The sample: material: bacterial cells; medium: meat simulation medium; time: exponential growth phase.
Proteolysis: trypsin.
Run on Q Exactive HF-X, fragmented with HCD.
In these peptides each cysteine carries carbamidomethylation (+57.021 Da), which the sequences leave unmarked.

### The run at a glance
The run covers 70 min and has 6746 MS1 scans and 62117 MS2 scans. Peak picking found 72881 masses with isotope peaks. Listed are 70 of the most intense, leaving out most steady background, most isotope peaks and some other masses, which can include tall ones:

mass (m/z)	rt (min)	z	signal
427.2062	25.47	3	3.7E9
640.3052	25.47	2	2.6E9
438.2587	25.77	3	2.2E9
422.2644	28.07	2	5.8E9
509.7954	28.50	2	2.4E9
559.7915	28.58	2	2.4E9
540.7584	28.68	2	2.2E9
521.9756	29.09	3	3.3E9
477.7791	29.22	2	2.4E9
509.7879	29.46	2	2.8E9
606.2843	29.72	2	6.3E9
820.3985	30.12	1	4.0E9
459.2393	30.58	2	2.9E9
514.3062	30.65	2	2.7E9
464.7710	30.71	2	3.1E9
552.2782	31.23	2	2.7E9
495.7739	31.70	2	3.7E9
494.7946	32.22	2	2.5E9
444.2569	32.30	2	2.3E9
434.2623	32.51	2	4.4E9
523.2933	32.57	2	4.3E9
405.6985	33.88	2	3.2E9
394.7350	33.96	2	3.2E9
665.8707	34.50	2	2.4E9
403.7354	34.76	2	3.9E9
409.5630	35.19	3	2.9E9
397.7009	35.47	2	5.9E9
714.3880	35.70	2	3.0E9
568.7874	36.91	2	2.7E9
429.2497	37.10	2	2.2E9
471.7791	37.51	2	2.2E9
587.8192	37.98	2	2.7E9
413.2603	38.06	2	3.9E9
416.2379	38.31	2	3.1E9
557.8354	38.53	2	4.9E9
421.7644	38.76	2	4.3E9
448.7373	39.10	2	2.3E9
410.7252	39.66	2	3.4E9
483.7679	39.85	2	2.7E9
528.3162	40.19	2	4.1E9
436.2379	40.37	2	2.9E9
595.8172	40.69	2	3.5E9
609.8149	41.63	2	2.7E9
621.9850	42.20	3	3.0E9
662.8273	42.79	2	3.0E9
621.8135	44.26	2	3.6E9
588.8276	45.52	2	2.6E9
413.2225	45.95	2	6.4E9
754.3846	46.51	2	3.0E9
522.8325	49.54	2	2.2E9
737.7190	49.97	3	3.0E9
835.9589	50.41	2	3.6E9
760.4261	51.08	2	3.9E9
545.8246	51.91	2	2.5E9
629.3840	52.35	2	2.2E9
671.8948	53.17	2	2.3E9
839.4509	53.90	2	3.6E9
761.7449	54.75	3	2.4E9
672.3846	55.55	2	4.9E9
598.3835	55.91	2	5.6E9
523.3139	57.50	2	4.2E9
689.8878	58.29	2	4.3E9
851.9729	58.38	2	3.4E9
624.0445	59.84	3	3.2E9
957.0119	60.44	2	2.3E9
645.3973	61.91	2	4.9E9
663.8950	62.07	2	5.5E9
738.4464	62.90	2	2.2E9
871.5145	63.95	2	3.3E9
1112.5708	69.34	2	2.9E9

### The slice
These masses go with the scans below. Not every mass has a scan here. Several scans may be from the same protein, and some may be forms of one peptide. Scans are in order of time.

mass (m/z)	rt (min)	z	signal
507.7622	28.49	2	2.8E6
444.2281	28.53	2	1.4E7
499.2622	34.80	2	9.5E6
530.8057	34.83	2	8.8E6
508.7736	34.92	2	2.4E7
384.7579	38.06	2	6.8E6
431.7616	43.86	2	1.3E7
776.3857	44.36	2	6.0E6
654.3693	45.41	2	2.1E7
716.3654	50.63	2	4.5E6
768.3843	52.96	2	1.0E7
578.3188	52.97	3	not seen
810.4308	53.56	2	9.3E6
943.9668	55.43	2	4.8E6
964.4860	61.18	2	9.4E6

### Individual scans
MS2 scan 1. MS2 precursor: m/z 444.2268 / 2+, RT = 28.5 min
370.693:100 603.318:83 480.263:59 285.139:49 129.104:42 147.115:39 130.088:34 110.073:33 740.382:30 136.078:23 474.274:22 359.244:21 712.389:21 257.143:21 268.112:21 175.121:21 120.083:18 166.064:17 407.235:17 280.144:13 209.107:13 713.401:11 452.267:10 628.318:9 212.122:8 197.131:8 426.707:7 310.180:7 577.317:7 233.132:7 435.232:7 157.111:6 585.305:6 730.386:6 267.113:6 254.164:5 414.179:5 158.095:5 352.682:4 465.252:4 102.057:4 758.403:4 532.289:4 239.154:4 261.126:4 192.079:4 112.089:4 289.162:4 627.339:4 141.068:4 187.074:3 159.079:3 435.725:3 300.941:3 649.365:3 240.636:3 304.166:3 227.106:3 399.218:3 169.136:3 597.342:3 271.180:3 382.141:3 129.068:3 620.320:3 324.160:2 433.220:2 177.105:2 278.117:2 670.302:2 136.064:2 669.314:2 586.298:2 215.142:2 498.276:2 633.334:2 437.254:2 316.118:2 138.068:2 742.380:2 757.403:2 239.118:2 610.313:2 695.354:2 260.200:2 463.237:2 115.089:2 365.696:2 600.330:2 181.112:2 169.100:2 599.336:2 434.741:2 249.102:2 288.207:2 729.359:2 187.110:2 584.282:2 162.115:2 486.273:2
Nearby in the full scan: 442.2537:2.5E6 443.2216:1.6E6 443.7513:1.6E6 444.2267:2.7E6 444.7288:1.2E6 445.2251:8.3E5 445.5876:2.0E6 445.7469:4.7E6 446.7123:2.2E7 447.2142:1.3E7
Labelled peaks:
- 175.12: y1
- 288.21: y2
- 359.24: y3
- 474.27: y4
- 603.32: y5
- 740.38: y6
- 370.69: y6(2+)
- 285.14: b2
- 414.18: b3
- 157.11: y1-H2O
- 158.10: y1-NH3
- 271.18: y2-NH3
- 585.31: y5-H2O
- 257.14: a2
- 159.08: internal DA-CO
- 187.07: internal DA
- 239.12: internal HE-CO
- 249.10: internal HE-H2O
- 267.11: internal HE
- 316.12: internal EDA
- 382.14: internal HED
- 102.06: imm E
- 110.07: imm H
- 112.09: imm R-NH3
- 120.08: imm F
Proposed peptide: FHEDALR [99%]
Protein: CCA-adding enzyme (cca, A0A7Z8G4R5)

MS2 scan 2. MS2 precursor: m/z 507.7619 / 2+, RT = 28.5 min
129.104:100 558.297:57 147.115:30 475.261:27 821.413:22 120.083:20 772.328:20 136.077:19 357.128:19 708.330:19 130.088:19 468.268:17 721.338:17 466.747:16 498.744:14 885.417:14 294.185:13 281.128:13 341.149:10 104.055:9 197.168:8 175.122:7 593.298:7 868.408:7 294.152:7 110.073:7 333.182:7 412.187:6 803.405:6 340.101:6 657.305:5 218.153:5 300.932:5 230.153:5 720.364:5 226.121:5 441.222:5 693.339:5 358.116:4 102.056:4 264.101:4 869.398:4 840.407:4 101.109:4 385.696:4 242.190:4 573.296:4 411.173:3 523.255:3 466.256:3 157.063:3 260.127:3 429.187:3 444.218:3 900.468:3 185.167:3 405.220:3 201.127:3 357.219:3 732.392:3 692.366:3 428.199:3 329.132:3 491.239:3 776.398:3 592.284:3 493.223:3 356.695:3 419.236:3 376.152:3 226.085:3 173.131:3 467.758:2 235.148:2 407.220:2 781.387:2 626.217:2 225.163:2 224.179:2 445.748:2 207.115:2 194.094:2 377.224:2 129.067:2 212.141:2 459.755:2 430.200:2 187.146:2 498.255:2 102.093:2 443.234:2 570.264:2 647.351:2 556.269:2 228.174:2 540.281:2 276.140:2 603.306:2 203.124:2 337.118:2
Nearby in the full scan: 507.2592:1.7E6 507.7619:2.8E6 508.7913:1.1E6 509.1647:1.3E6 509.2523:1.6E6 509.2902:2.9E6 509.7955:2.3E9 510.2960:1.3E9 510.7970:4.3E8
Labelled peaks:
- 147.12: y1
- 294.15: y2
- 441.22: y3
- 570.26: y4
- 657.31: y5
- 772.33: y6
- 885.42: y7
- 242.19: b2
- 357.22: b3
- 573.30: b5
- 720.36: b6
- 129.10: y1-H2O
- 130.09: y1-NH3
- 230.15: y2-CH4SO
- 276.14: y2-H2O
- 377.22: y3-CH4SO
- 593.30: y5-CH4SO
- 708.33: y6-CH4SO
- 821.41: y7-CH4SO
- 224.18: b2-H2O
- 225.16: b2-NH3
- 556.27: b5-NH3
- 803.41: b7-CH4SO
- 101.11: a1
- 692.37: a6
- 475.26: precursor-CH4SO(2+)
- 498.26: precursor-H2O(2+)
- 498.74: precursor-NH3(2+)
- 102.06: imm E
- 104.06: imm M
- 120.08: imm F
Proposed peptide: KLDSEFM[+15.9949]K picked at isotope +1 [99%]
Protein: CCA-adding enzyme (cca, A0A7Z8G4R5)

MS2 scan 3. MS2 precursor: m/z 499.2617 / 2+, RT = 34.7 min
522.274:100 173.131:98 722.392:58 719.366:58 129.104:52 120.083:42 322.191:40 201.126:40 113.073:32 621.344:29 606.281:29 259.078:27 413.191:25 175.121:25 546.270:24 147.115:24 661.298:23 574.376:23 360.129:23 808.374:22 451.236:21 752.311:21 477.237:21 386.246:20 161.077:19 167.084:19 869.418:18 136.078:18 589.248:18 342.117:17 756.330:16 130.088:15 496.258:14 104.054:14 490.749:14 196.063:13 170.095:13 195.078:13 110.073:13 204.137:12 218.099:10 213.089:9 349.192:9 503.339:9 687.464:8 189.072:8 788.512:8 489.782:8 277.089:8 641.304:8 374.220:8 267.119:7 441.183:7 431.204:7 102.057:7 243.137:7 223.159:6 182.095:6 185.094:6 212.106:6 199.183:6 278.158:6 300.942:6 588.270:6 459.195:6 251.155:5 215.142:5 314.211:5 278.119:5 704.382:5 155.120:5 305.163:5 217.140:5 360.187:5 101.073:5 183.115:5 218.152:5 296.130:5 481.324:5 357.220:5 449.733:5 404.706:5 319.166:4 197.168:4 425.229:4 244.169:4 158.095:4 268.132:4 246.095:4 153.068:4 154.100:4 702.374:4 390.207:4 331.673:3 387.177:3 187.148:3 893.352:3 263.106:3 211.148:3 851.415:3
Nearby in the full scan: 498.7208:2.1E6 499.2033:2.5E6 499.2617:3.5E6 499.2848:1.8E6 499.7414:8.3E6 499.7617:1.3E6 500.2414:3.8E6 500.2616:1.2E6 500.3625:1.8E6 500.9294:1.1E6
Labelled peaks:
- 147.12: y1
- 278.16: y2
- 425.23: y3
- 641.30: y5
- 756.33: y6
- 869.42: y7
- 357.22: b3
- 851.42: b7
- 129.10: y1-H2O
- 130.09: y1-NH3
- 490.75: precursor-NH3(2+)
- 102.06: imm E
- 104.05: imm M
- 120.08: imm F
Proposed peptide: KLDSEFMK [90%]
Protein: CCA-adding enzyme (cca, A0A7Z8G4R5)
Likely also present: EM[+15.9949]TVAEFR, charge 2, m/z 499.74; its peaks: y1 175.12, b2 277.09, y2 322.19, y3 451.24, y4 522.27, y5 621.34, y6 722.39

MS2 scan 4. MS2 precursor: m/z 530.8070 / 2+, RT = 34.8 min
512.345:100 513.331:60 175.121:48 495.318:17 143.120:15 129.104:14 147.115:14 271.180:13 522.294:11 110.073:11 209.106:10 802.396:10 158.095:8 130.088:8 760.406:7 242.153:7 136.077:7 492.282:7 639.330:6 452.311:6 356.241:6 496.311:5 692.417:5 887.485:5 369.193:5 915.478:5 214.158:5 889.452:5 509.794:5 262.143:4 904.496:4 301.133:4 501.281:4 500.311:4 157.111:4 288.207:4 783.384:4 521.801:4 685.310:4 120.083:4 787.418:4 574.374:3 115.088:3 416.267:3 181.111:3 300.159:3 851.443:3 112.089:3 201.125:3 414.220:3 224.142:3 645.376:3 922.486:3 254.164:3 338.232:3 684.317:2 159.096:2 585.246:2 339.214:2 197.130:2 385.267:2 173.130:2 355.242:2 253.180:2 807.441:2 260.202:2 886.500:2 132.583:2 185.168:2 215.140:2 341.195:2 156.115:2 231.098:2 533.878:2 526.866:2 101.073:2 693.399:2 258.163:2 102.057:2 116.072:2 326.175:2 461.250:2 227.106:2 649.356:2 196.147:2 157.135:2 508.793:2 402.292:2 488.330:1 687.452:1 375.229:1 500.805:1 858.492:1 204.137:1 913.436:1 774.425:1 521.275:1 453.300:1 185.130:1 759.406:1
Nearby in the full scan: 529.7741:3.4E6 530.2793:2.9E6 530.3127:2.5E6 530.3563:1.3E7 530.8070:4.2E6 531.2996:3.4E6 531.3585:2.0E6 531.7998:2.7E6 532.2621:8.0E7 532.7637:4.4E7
Labelled peaks:
- 175.12: y1
- 692.42: y6
- 807.44: y7
- 904.50: y8
- 254.16: b2
- 369.19: b3
- 787.42: b7
- 886.50: b8
- 157.11: y1-H2O
- 158.10: y1-NH3
- 887.49: y8-NH3
- 341.20: a3
- 858.49: a8
- 521.80: precursor-H2O(2+)
- 522.29: precursor-NH3(2+)
- 112.09: imm R-NH3
- 120.08: imm F
- 159.10: y1-NH3 M+1
Proposed peptide: RPDAVTFVR [99%]
Protein: CCA-adding enzyme (cca, A0A7Z8G4R5)

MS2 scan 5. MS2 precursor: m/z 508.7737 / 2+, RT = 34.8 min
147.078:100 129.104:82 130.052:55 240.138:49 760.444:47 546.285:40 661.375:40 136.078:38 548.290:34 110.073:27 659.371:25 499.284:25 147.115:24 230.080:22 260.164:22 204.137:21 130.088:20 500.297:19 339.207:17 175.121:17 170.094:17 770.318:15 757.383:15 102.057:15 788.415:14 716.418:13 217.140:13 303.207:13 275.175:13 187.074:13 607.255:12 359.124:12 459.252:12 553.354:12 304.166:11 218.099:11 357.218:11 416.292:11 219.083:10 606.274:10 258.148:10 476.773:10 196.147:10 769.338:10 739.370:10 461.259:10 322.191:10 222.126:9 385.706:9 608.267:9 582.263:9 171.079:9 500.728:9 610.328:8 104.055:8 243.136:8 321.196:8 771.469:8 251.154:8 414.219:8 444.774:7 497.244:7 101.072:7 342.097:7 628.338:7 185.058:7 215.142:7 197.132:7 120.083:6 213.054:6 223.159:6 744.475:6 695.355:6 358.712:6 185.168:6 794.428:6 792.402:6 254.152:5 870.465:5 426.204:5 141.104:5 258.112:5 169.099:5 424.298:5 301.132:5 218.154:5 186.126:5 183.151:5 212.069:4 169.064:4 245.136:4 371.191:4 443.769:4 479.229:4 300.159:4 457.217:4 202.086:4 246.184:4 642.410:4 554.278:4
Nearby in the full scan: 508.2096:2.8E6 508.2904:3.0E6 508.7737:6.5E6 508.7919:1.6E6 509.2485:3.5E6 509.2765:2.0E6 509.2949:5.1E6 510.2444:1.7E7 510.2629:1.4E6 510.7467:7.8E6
Labelled peaks:
- 147.08: y1
- 260.16: y2
- 258.15: b2
- 628.34: b6
- 757.38: b7
- 870.47: b8
- 130.05: y1-NH3
- 243.14: y2-NH3
- 240.14: b2-H2O
- 426.20: b4-H2O
- 497.24: b5-H2O
- 610.33: b6-H2O
- 739.37: b7-H2O
- 102.06: a1
- 258.11: internal GEA
- 101.07: imm Q
Proposed peptide: EKGEAIEIQ [95%]
Protein: Uncharacterized protein (CKN69_01005, A0A7Z8D0R9)
Likely also present: DNELSHFR, charge 2, m/z 509.25; its peaks: y1 175.12, b2 230.08, y2 322.19, b3 359.12, y3 459.25, y4 546.29, y5 659.37, y6 788.42

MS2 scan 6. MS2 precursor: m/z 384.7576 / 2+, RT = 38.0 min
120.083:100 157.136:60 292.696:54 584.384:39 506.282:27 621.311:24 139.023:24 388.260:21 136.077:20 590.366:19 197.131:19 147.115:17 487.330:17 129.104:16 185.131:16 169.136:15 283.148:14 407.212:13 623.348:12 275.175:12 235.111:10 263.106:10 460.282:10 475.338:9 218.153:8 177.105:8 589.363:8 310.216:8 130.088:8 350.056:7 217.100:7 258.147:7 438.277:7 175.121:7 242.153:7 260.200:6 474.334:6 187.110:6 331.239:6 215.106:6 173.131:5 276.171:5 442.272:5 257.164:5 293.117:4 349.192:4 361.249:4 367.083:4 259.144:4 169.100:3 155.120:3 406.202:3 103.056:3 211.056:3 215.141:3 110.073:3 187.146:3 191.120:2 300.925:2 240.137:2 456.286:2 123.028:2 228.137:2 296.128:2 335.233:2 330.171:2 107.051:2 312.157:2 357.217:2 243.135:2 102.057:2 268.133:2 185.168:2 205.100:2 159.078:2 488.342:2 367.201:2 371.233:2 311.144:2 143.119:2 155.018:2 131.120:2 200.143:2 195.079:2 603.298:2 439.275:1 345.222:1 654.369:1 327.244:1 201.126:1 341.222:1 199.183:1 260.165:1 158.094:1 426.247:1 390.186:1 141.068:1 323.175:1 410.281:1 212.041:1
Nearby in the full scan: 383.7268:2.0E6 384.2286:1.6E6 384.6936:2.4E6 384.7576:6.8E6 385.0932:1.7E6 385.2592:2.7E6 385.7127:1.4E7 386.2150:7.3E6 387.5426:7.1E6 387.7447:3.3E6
Labelled peaks:
- 147.12: y1
- 275.18: y2
- 388.26: y3
- 487.33: y4
- 584.38: y5
- 292.70: y5(2+)
- 185.13: b2
- 129.10: y1-H2O
- 130.09: y1-NH3
- 257.16: y2-H2O
- 258.15: y2-NH3
- 371.23: y3-NH3
- 157.14: a2
- 310.22: internal LPV
- 341.22: internal VIQ
- 438.28: internal PVIQ
Proposed peptide: ALPVIQK [85%]
Protein: CCA-adding enzyme (cca, A0A7Z8G4R5)

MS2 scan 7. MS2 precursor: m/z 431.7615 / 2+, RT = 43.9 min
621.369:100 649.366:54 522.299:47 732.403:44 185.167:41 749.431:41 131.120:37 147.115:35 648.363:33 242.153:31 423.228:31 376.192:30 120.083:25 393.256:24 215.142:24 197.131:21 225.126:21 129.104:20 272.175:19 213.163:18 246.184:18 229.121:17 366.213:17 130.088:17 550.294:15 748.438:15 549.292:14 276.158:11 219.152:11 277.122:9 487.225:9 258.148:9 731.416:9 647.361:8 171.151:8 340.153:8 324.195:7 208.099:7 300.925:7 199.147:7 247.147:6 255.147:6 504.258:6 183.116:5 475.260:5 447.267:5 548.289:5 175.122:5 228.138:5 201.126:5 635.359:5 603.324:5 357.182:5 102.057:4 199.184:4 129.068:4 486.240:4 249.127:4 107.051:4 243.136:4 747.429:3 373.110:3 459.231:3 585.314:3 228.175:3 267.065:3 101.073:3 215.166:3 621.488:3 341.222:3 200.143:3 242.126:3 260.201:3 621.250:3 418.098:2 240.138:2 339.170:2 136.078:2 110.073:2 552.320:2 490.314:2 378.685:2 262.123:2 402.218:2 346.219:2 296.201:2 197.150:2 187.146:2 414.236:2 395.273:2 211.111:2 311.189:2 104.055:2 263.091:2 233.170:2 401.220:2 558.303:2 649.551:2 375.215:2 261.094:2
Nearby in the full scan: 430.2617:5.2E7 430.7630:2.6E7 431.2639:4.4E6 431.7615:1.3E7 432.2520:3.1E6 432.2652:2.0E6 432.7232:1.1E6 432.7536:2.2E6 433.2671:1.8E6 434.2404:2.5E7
Labelled peaks:
- 147.12: y1
- 246.18: y2
- 393.26: y3
- 522.30: y4
- 621.37: y5
- 311.19: y5(2+)
- 749.43: y6
- 375.22: y6(2+)
- 242.15: b2
- 341.22: b3
- 129.10: y1-H2O
- 130.09: y1-NH3
- 228.18: y2-H2O
- 731.42: y6-H2O
- 732.40: y6-NH3
- 366.21: y6-H2O(2+)
- 225.13: b2-NH3
- 324.20: b3-NH3
- 339.17: internal QVE-H2O
- 357.18: internal QVE
- 376.19: internal VEF
- 475.26: internal VEFV
- 101.07: imm Q
- 102.06: imm E
- 120.08: imm F
Proposed peptide: IQVEFVK [99%]
Protein: CCA-adding enzyme (cca, A0A7Z8G4R5)

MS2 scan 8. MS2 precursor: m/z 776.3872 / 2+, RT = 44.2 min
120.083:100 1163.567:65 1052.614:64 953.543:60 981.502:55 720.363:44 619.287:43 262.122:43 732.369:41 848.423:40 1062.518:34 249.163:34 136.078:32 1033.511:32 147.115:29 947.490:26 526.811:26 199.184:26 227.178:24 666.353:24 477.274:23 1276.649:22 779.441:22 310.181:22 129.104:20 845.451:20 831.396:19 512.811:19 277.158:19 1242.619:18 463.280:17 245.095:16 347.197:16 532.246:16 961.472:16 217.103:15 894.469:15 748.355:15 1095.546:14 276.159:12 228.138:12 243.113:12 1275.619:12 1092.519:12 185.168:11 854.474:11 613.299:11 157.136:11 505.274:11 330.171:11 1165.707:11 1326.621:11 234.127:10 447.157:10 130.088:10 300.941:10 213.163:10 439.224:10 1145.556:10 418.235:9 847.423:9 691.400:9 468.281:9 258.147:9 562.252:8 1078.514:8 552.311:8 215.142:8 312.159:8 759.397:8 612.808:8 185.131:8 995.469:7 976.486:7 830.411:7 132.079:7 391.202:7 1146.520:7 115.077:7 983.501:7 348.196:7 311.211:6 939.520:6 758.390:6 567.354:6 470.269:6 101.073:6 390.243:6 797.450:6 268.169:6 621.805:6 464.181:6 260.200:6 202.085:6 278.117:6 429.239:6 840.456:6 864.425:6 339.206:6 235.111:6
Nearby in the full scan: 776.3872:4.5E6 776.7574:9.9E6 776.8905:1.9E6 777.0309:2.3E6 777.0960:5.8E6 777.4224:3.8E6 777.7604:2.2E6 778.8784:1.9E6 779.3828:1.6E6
Labelled peaks:
- 147.12: y1
- 347.20: y3
- 720.36: y6
- 848.42: y7
- 995.47: y8
- 185.13: b2
- 129.10: y1-H2O
- 130.09: y1-NH3
- 330.17: y3-NH3
- 830.41: y7-H2O
- 831.40: y7-NH3
- 268.17: b3-H2O
- 339.21: b4-H2O
- 157.14: a2
- 101.07: imm Q
Proposed peptide: AITAAEM[+15.9949]QEIMEAK [70%]; alternatively AITAAEM[+15.9949]QEIMAEK [20%]
Protein: Uncharacterized protein (CKN69_01005, A0A7Z8D0R9), if the peptide is right
Likely also present: LPEKVTEGVVITDVQTNSAAEK, charge 3, m/z 776.76; its peaks: y2 276.16, y4 418.24, b5 567.35, b7 797.45, b8 854.47, y9 947.49, b9 953.54, b10 1052.61, y10 1062.52, y11 1163.57, y12 1276.65

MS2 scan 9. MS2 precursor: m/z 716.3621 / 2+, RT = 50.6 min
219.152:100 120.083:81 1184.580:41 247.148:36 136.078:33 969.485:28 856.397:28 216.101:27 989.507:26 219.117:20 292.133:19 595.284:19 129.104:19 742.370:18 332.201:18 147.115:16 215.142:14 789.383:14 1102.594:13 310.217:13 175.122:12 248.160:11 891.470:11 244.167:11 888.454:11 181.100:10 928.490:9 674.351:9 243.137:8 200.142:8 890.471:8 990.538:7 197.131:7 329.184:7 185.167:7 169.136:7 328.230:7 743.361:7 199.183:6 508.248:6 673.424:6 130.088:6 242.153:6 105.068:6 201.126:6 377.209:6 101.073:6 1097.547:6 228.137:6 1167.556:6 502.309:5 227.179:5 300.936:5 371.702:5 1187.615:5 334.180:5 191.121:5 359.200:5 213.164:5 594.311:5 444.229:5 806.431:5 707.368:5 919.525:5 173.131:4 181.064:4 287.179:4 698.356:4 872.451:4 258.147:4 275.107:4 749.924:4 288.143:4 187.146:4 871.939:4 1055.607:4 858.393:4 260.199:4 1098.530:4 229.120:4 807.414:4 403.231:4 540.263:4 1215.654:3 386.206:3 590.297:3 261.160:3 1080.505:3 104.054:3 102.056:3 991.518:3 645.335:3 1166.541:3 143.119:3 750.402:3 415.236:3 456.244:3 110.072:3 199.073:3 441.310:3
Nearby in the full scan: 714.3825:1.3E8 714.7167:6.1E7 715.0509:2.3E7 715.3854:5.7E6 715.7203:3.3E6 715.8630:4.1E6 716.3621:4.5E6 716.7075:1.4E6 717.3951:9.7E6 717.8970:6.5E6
Labelled peaks:
- 147.12: y1
- 248.16: y2
- 377.21: y3
- 508.25: y4
- 595.28: y5
- 856.40: y7
- 969.49: y8
- 1097.55: y9
- 1184.58: y10
- 247.15: b2
- 334.18: b3
- 129.10: y1-H2O
- 130.09: y1-NH3
- 359.20: y3-H2O
- 1167.56: y10-NH3
- 444.23: b4-H2O
- 1166.54: b10-NH3
- 219.15: a2
- 200.14: internal LN-CO
- 216.10: internal SQ
- 228.14: internal LN
- 242.15: internal QL
- 329.18: internal SQL
- 101.07: imm Q
- 102.06: imm E
- 104.05: imm M
- 120.08: imm F
Proposed peptide: FVSQLNFSMETK picked at isotope +1 [99%]
Protein: CCA-adding enzyme (cca, A0A7Z8G4R5)

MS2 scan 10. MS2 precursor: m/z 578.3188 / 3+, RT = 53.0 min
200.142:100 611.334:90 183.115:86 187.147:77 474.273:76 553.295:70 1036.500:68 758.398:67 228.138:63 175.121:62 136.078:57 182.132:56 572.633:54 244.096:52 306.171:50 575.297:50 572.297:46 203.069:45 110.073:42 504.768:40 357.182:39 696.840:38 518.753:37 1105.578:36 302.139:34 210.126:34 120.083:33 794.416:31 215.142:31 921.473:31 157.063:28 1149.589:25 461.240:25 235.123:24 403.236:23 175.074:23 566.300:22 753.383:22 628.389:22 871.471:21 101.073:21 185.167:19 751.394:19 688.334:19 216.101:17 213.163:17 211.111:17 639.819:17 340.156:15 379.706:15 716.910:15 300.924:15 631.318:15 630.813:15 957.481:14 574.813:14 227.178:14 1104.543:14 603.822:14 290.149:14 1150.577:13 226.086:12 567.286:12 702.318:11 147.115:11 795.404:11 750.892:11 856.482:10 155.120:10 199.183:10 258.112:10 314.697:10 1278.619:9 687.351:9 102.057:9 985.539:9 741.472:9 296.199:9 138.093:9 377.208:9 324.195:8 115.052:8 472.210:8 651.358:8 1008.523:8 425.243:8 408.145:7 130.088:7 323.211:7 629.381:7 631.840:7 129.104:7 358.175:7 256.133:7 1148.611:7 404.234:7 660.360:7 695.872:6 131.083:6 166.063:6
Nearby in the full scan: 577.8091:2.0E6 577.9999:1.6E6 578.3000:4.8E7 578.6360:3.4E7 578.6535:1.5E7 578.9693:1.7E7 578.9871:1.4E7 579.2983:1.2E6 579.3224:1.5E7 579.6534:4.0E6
Labelled peaks:
- 175.12: y1
- 290.15: y2
- 628.39: y5
- 314.70: y5(2+)
- 741.47: y6
- 985.54: y8
- 1148.61: y9
- 574.81: y9(2+)
- 695.87: y11(2+)
- 215.14: b2
- 566.30: y9-NH3(2+)
- 750.89: y12-H2O(2+)
- 751.39: y12-NH3(2+)
- 187.15: a2
- 101.07: imm Q
- 102.06: imm E
- 136.08: imm Y
Proposed peptide: TLQELYEDLPIKDR [98%]
Protein: CCA-adding enzyme (cca, A0A7Z8G4R5)

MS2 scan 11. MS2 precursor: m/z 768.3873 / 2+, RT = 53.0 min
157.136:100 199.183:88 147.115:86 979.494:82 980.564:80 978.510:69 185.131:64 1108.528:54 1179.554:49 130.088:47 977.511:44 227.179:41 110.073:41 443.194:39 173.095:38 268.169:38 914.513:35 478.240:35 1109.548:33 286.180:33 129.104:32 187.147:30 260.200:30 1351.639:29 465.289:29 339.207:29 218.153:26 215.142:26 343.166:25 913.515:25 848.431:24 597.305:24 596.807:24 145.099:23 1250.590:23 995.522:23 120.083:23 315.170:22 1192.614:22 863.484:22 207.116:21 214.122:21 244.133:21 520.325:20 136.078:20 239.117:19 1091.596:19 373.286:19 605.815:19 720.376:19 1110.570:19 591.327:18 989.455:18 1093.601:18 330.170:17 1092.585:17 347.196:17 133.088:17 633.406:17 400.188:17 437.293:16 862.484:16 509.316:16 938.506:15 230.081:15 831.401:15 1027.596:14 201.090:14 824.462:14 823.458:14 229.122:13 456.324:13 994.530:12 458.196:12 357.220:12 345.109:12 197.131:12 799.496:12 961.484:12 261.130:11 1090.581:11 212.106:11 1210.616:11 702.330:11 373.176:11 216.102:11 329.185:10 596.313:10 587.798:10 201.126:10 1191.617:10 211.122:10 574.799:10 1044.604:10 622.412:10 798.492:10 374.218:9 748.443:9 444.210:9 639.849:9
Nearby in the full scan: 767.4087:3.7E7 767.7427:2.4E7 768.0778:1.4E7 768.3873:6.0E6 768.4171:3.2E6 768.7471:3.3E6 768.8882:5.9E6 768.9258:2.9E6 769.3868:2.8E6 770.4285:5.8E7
Labelled peaks:
- 147.12: y1
- 218.15: y2
- 347.20: y3
- 478.24: y4
- 591.33: y5
- 720.38: y6
- 848.43: y7
- 1179.55: y10
- 1250.59: y11
- 1351.64: y12
- 185.13: b2
- 286.18: b3
- 357.22: b4
- 129.10: y1-H2O
- 130.09: y1-NH3
- 201.13: y2-NH3
- 329.19: y3-H2O
- 330.17: y3-NH3
- 831.40: y7-NH3
- 268.17: b3-H2O
- 339.21: b4-H2O
- 157.14: a2
- 244.13: internal TAA
- 373.18: internal TAAE
Proposed peptide: AITAAEMQEIMEAK [99%]
Protein: Uncharacterized protein (CKN69_01005, A0A7Z8D0R9)
Likely also present: IITHPNFNGNTLDNDIM[+15.9949]LIK, charge 3, m/z 767.07; its peaks: b2 227.18, y2 260.20, y3 373.29, b4 465.29, y4 520.33, y5 633.41, y6 748.44, b7 823.46, y7 862.48, y8 977.51, b9 994.53

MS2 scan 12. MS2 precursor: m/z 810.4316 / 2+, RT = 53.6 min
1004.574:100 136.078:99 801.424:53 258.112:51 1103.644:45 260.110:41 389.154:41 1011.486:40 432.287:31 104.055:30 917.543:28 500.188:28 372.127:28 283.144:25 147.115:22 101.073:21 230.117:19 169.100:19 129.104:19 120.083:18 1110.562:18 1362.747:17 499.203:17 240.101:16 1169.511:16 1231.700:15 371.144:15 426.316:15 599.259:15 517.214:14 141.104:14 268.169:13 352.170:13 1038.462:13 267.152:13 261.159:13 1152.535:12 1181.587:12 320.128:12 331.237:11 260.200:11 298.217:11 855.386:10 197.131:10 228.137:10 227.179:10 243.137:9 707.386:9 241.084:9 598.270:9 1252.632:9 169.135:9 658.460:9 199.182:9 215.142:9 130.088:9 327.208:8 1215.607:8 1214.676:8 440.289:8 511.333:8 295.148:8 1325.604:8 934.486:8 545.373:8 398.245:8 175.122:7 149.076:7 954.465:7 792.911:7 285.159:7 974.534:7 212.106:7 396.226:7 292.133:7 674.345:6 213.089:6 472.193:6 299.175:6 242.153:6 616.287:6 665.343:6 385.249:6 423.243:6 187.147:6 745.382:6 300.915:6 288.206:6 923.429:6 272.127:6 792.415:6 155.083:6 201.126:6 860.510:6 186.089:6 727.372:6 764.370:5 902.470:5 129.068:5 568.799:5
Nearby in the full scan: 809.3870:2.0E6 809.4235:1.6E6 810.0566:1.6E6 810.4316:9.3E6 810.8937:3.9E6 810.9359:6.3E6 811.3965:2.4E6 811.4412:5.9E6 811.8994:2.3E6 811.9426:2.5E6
Labelled peaks:
- 147.12: y1
- 260.20: y2
- 331.24: y3
- 432.29: y4
- 545.37: y5
- 658.46: y6
- 917.54: y9
- 1004.57: y10
- 1103.64: y11
- 1231.70: y12
- 1362.75: y13
- 258.11: b2
- 389.15: b3
- 517.21: b4
- 616.29: b5
- 129.10: y1-H2O
- 130.09: y1-NH3
- 1214.68: y12-NH3
- 240.10: b2-H2O
- 241.08: b2-NH3
- 371.14: b3-H2O
- 372.13: b3-NH3
- 499.20: b4-H2O
- 500.19: b4-NH3
- 598.27: b5-H2O
- 599.26: b5-NH3
- 101.07: a1
- 230.12: a2
- 801.42: precursor-H2O(2+)
- 187.15: internal IT-CO
- 197.13: internal IT-H2O
- 215.14: internal IT
- 228.14: internal QV
- 260.11: internal MQ
- 104.06: imm M
Proposed peptide: QEMQVSGSDLITALK [99%]
Protein: CCA-adding enzyme (cca, A0A7Z8G4R5)
Likely also present: LLAAAAVGVTSDTFER, charge 2, m/z 810.94; its peaks: y1 175.12, b2 227.18, b3 298.22, b5 440.29, b6 511.33, y8 954.47, y9 1011.49, y10 1110.56, y11 1181.59, y12 1252.63

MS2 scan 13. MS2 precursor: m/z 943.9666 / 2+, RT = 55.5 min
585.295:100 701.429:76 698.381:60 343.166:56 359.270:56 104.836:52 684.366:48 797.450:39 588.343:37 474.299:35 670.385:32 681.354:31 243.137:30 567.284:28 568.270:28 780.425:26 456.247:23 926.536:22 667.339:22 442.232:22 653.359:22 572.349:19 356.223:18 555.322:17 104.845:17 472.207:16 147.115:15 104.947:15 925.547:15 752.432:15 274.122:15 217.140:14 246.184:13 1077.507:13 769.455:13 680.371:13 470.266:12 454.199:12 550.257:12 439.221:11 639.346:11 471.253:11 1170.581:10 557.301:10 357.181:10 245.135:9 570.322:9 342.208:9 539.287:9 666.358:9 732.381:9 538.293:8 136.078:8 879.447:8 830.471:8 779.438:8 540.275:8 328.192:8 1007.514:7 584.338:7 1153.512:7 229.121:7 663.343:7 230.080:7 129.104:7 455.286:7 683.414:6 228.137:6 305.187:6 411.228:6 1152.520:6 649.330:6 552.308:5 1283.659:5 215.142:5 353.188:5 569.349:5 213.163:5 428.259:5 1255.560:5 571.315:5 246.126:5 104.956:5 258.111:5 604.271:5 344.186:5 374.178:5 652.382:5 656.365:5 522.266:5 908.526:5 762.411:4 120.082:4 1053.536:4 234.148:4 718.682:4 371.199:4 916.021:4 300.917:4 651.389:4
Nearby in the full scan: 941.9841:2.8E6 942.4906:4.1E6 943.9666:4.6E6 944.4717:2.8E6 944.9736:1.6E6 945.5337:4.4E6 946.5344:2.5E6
Labelled peaks:
- 147.12: y1
- 234.15: y2
- 305.19: y3
- 572.35: y6
- 732.38: y7
- 879.45: y8
- 1007.51: y9
- 1170.58: y10
- 1283.66: y11
- 245.14: b2
- 374.18: b3
- 604.27: b5
- 129.10: y1-H2O
- 555.32: y6-NH3
- 217.14: a2
- 120.08: imm F
- 136.08: imm Y
Proposed peptide: MIETELYQFCPGLASK [90%]
Protein: CCA-adding enzyme (cca, A0A7Z8G4R5)

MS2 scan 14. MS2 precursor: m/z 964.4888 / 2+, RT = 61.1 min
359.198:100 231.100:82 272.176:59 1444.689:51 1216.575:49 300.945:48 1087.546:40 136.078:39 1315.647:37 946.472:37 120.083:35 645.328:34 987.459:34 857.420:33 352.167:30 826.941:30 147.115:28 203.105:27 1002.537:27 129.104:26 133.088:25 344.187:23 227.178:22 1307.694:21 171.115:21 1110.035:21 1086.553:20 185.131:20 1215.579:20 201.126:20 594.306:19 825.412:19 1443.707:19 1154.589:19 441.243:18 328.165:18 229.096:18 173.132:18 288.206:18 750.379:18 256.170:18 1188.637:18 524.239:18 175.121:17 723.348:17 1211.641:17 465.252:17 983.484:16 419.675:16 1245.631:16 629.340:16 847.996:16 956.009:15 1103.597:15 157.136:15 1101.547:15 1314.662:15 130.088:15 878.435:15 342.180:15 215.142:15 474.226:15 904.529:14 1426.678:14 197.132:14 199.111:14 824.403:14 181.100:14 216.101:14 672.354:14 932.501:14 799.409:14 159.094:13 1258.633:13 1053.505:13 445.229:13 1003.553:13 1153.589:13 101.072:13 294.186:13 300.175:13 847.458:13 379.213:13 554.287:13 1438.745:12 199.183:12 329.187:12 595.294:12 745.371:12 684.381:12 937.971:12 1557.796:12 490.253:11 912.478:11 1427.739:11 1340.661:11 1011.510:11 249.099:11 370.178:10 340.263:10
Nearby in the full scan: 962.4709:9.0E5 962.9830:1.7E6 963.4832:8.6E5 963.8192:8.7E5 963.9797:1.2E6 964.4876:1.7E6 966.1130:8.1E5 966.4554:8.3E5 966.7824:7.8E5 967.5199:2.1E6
Labelled peaks:
- 147.12: y1
- 684.38: y6
- 799.41: y7
- 912.48: y8
- 1211.64: y11
- 1340.66: y12
- 1427.74: y13
- 185.13: b2
- 256.17: b3
- 129.10: y1-H2O
- 130.09: y1-NH3
- 157.14: a2
- 120.08: imm F
- 136.08: imm Y
Proposed peptide: ALAMNSEGELIDYFGGLK [90%]
Protein: CCA-adding enzyme (cca, A0A7Z8G4R5)

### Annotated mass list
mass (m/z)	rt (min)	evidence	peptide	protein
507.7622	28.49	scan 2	KLDSEFM[+15.9949]K picked at isotope +1	cca
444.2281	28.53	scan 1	FHEDALR	cca
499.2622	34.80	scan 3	KLDSEFMK	cca
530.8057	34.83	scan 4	RPDAVTFVR	cca
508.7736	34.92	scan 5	EKGEAIEIQ	Uncharacterized protein (A0A7Z8D0R9)
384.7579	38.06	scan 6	ALPVIQK	cca
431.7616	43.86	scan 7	IQVEFVK	cca
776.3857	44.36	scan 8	AITAAEM[+15.9949]QEIMEAK (uncertain)	Uncharacterized protein (A0A7Z8D0R9), if the peptide is right
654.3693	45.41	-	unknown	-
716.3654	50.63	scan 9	FVSQLNFSMETK picked at isotope +1	cca
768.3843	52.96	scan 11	AITAAEMQEIMEAK	Uncharacterized protein (A0A7Z8D0R9)
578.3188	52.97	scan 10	TLQELYEDLPIKDR	cca
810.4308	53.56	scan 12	QEMQVSGSDLITALK	cca
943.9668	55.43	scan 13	MIETELYQFCPGLASK	cca
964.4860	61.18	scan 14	ALAMNSEGELIDYFGGLK	cca

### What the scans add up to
- Scans 1, 2, 3, 4, 6, 7, 9, 10, 12, 13 and 14: 10 peptides of CCA-adding enzyme (cca, A0A7Z8G4R5). These scans cover residues 3-17, 97-105, 120-137, 154-160, 167-178, 198-204, 218-233 and 331-359 of its 403 residues.
- Scans 5 and 11: 2 peptides of Uncharacterized protein (CKN69_01005, A0A7Z8D0R9). These scans cover residues 32-45 and 49-57 of its 57 residues. Scan 8 may belong here too.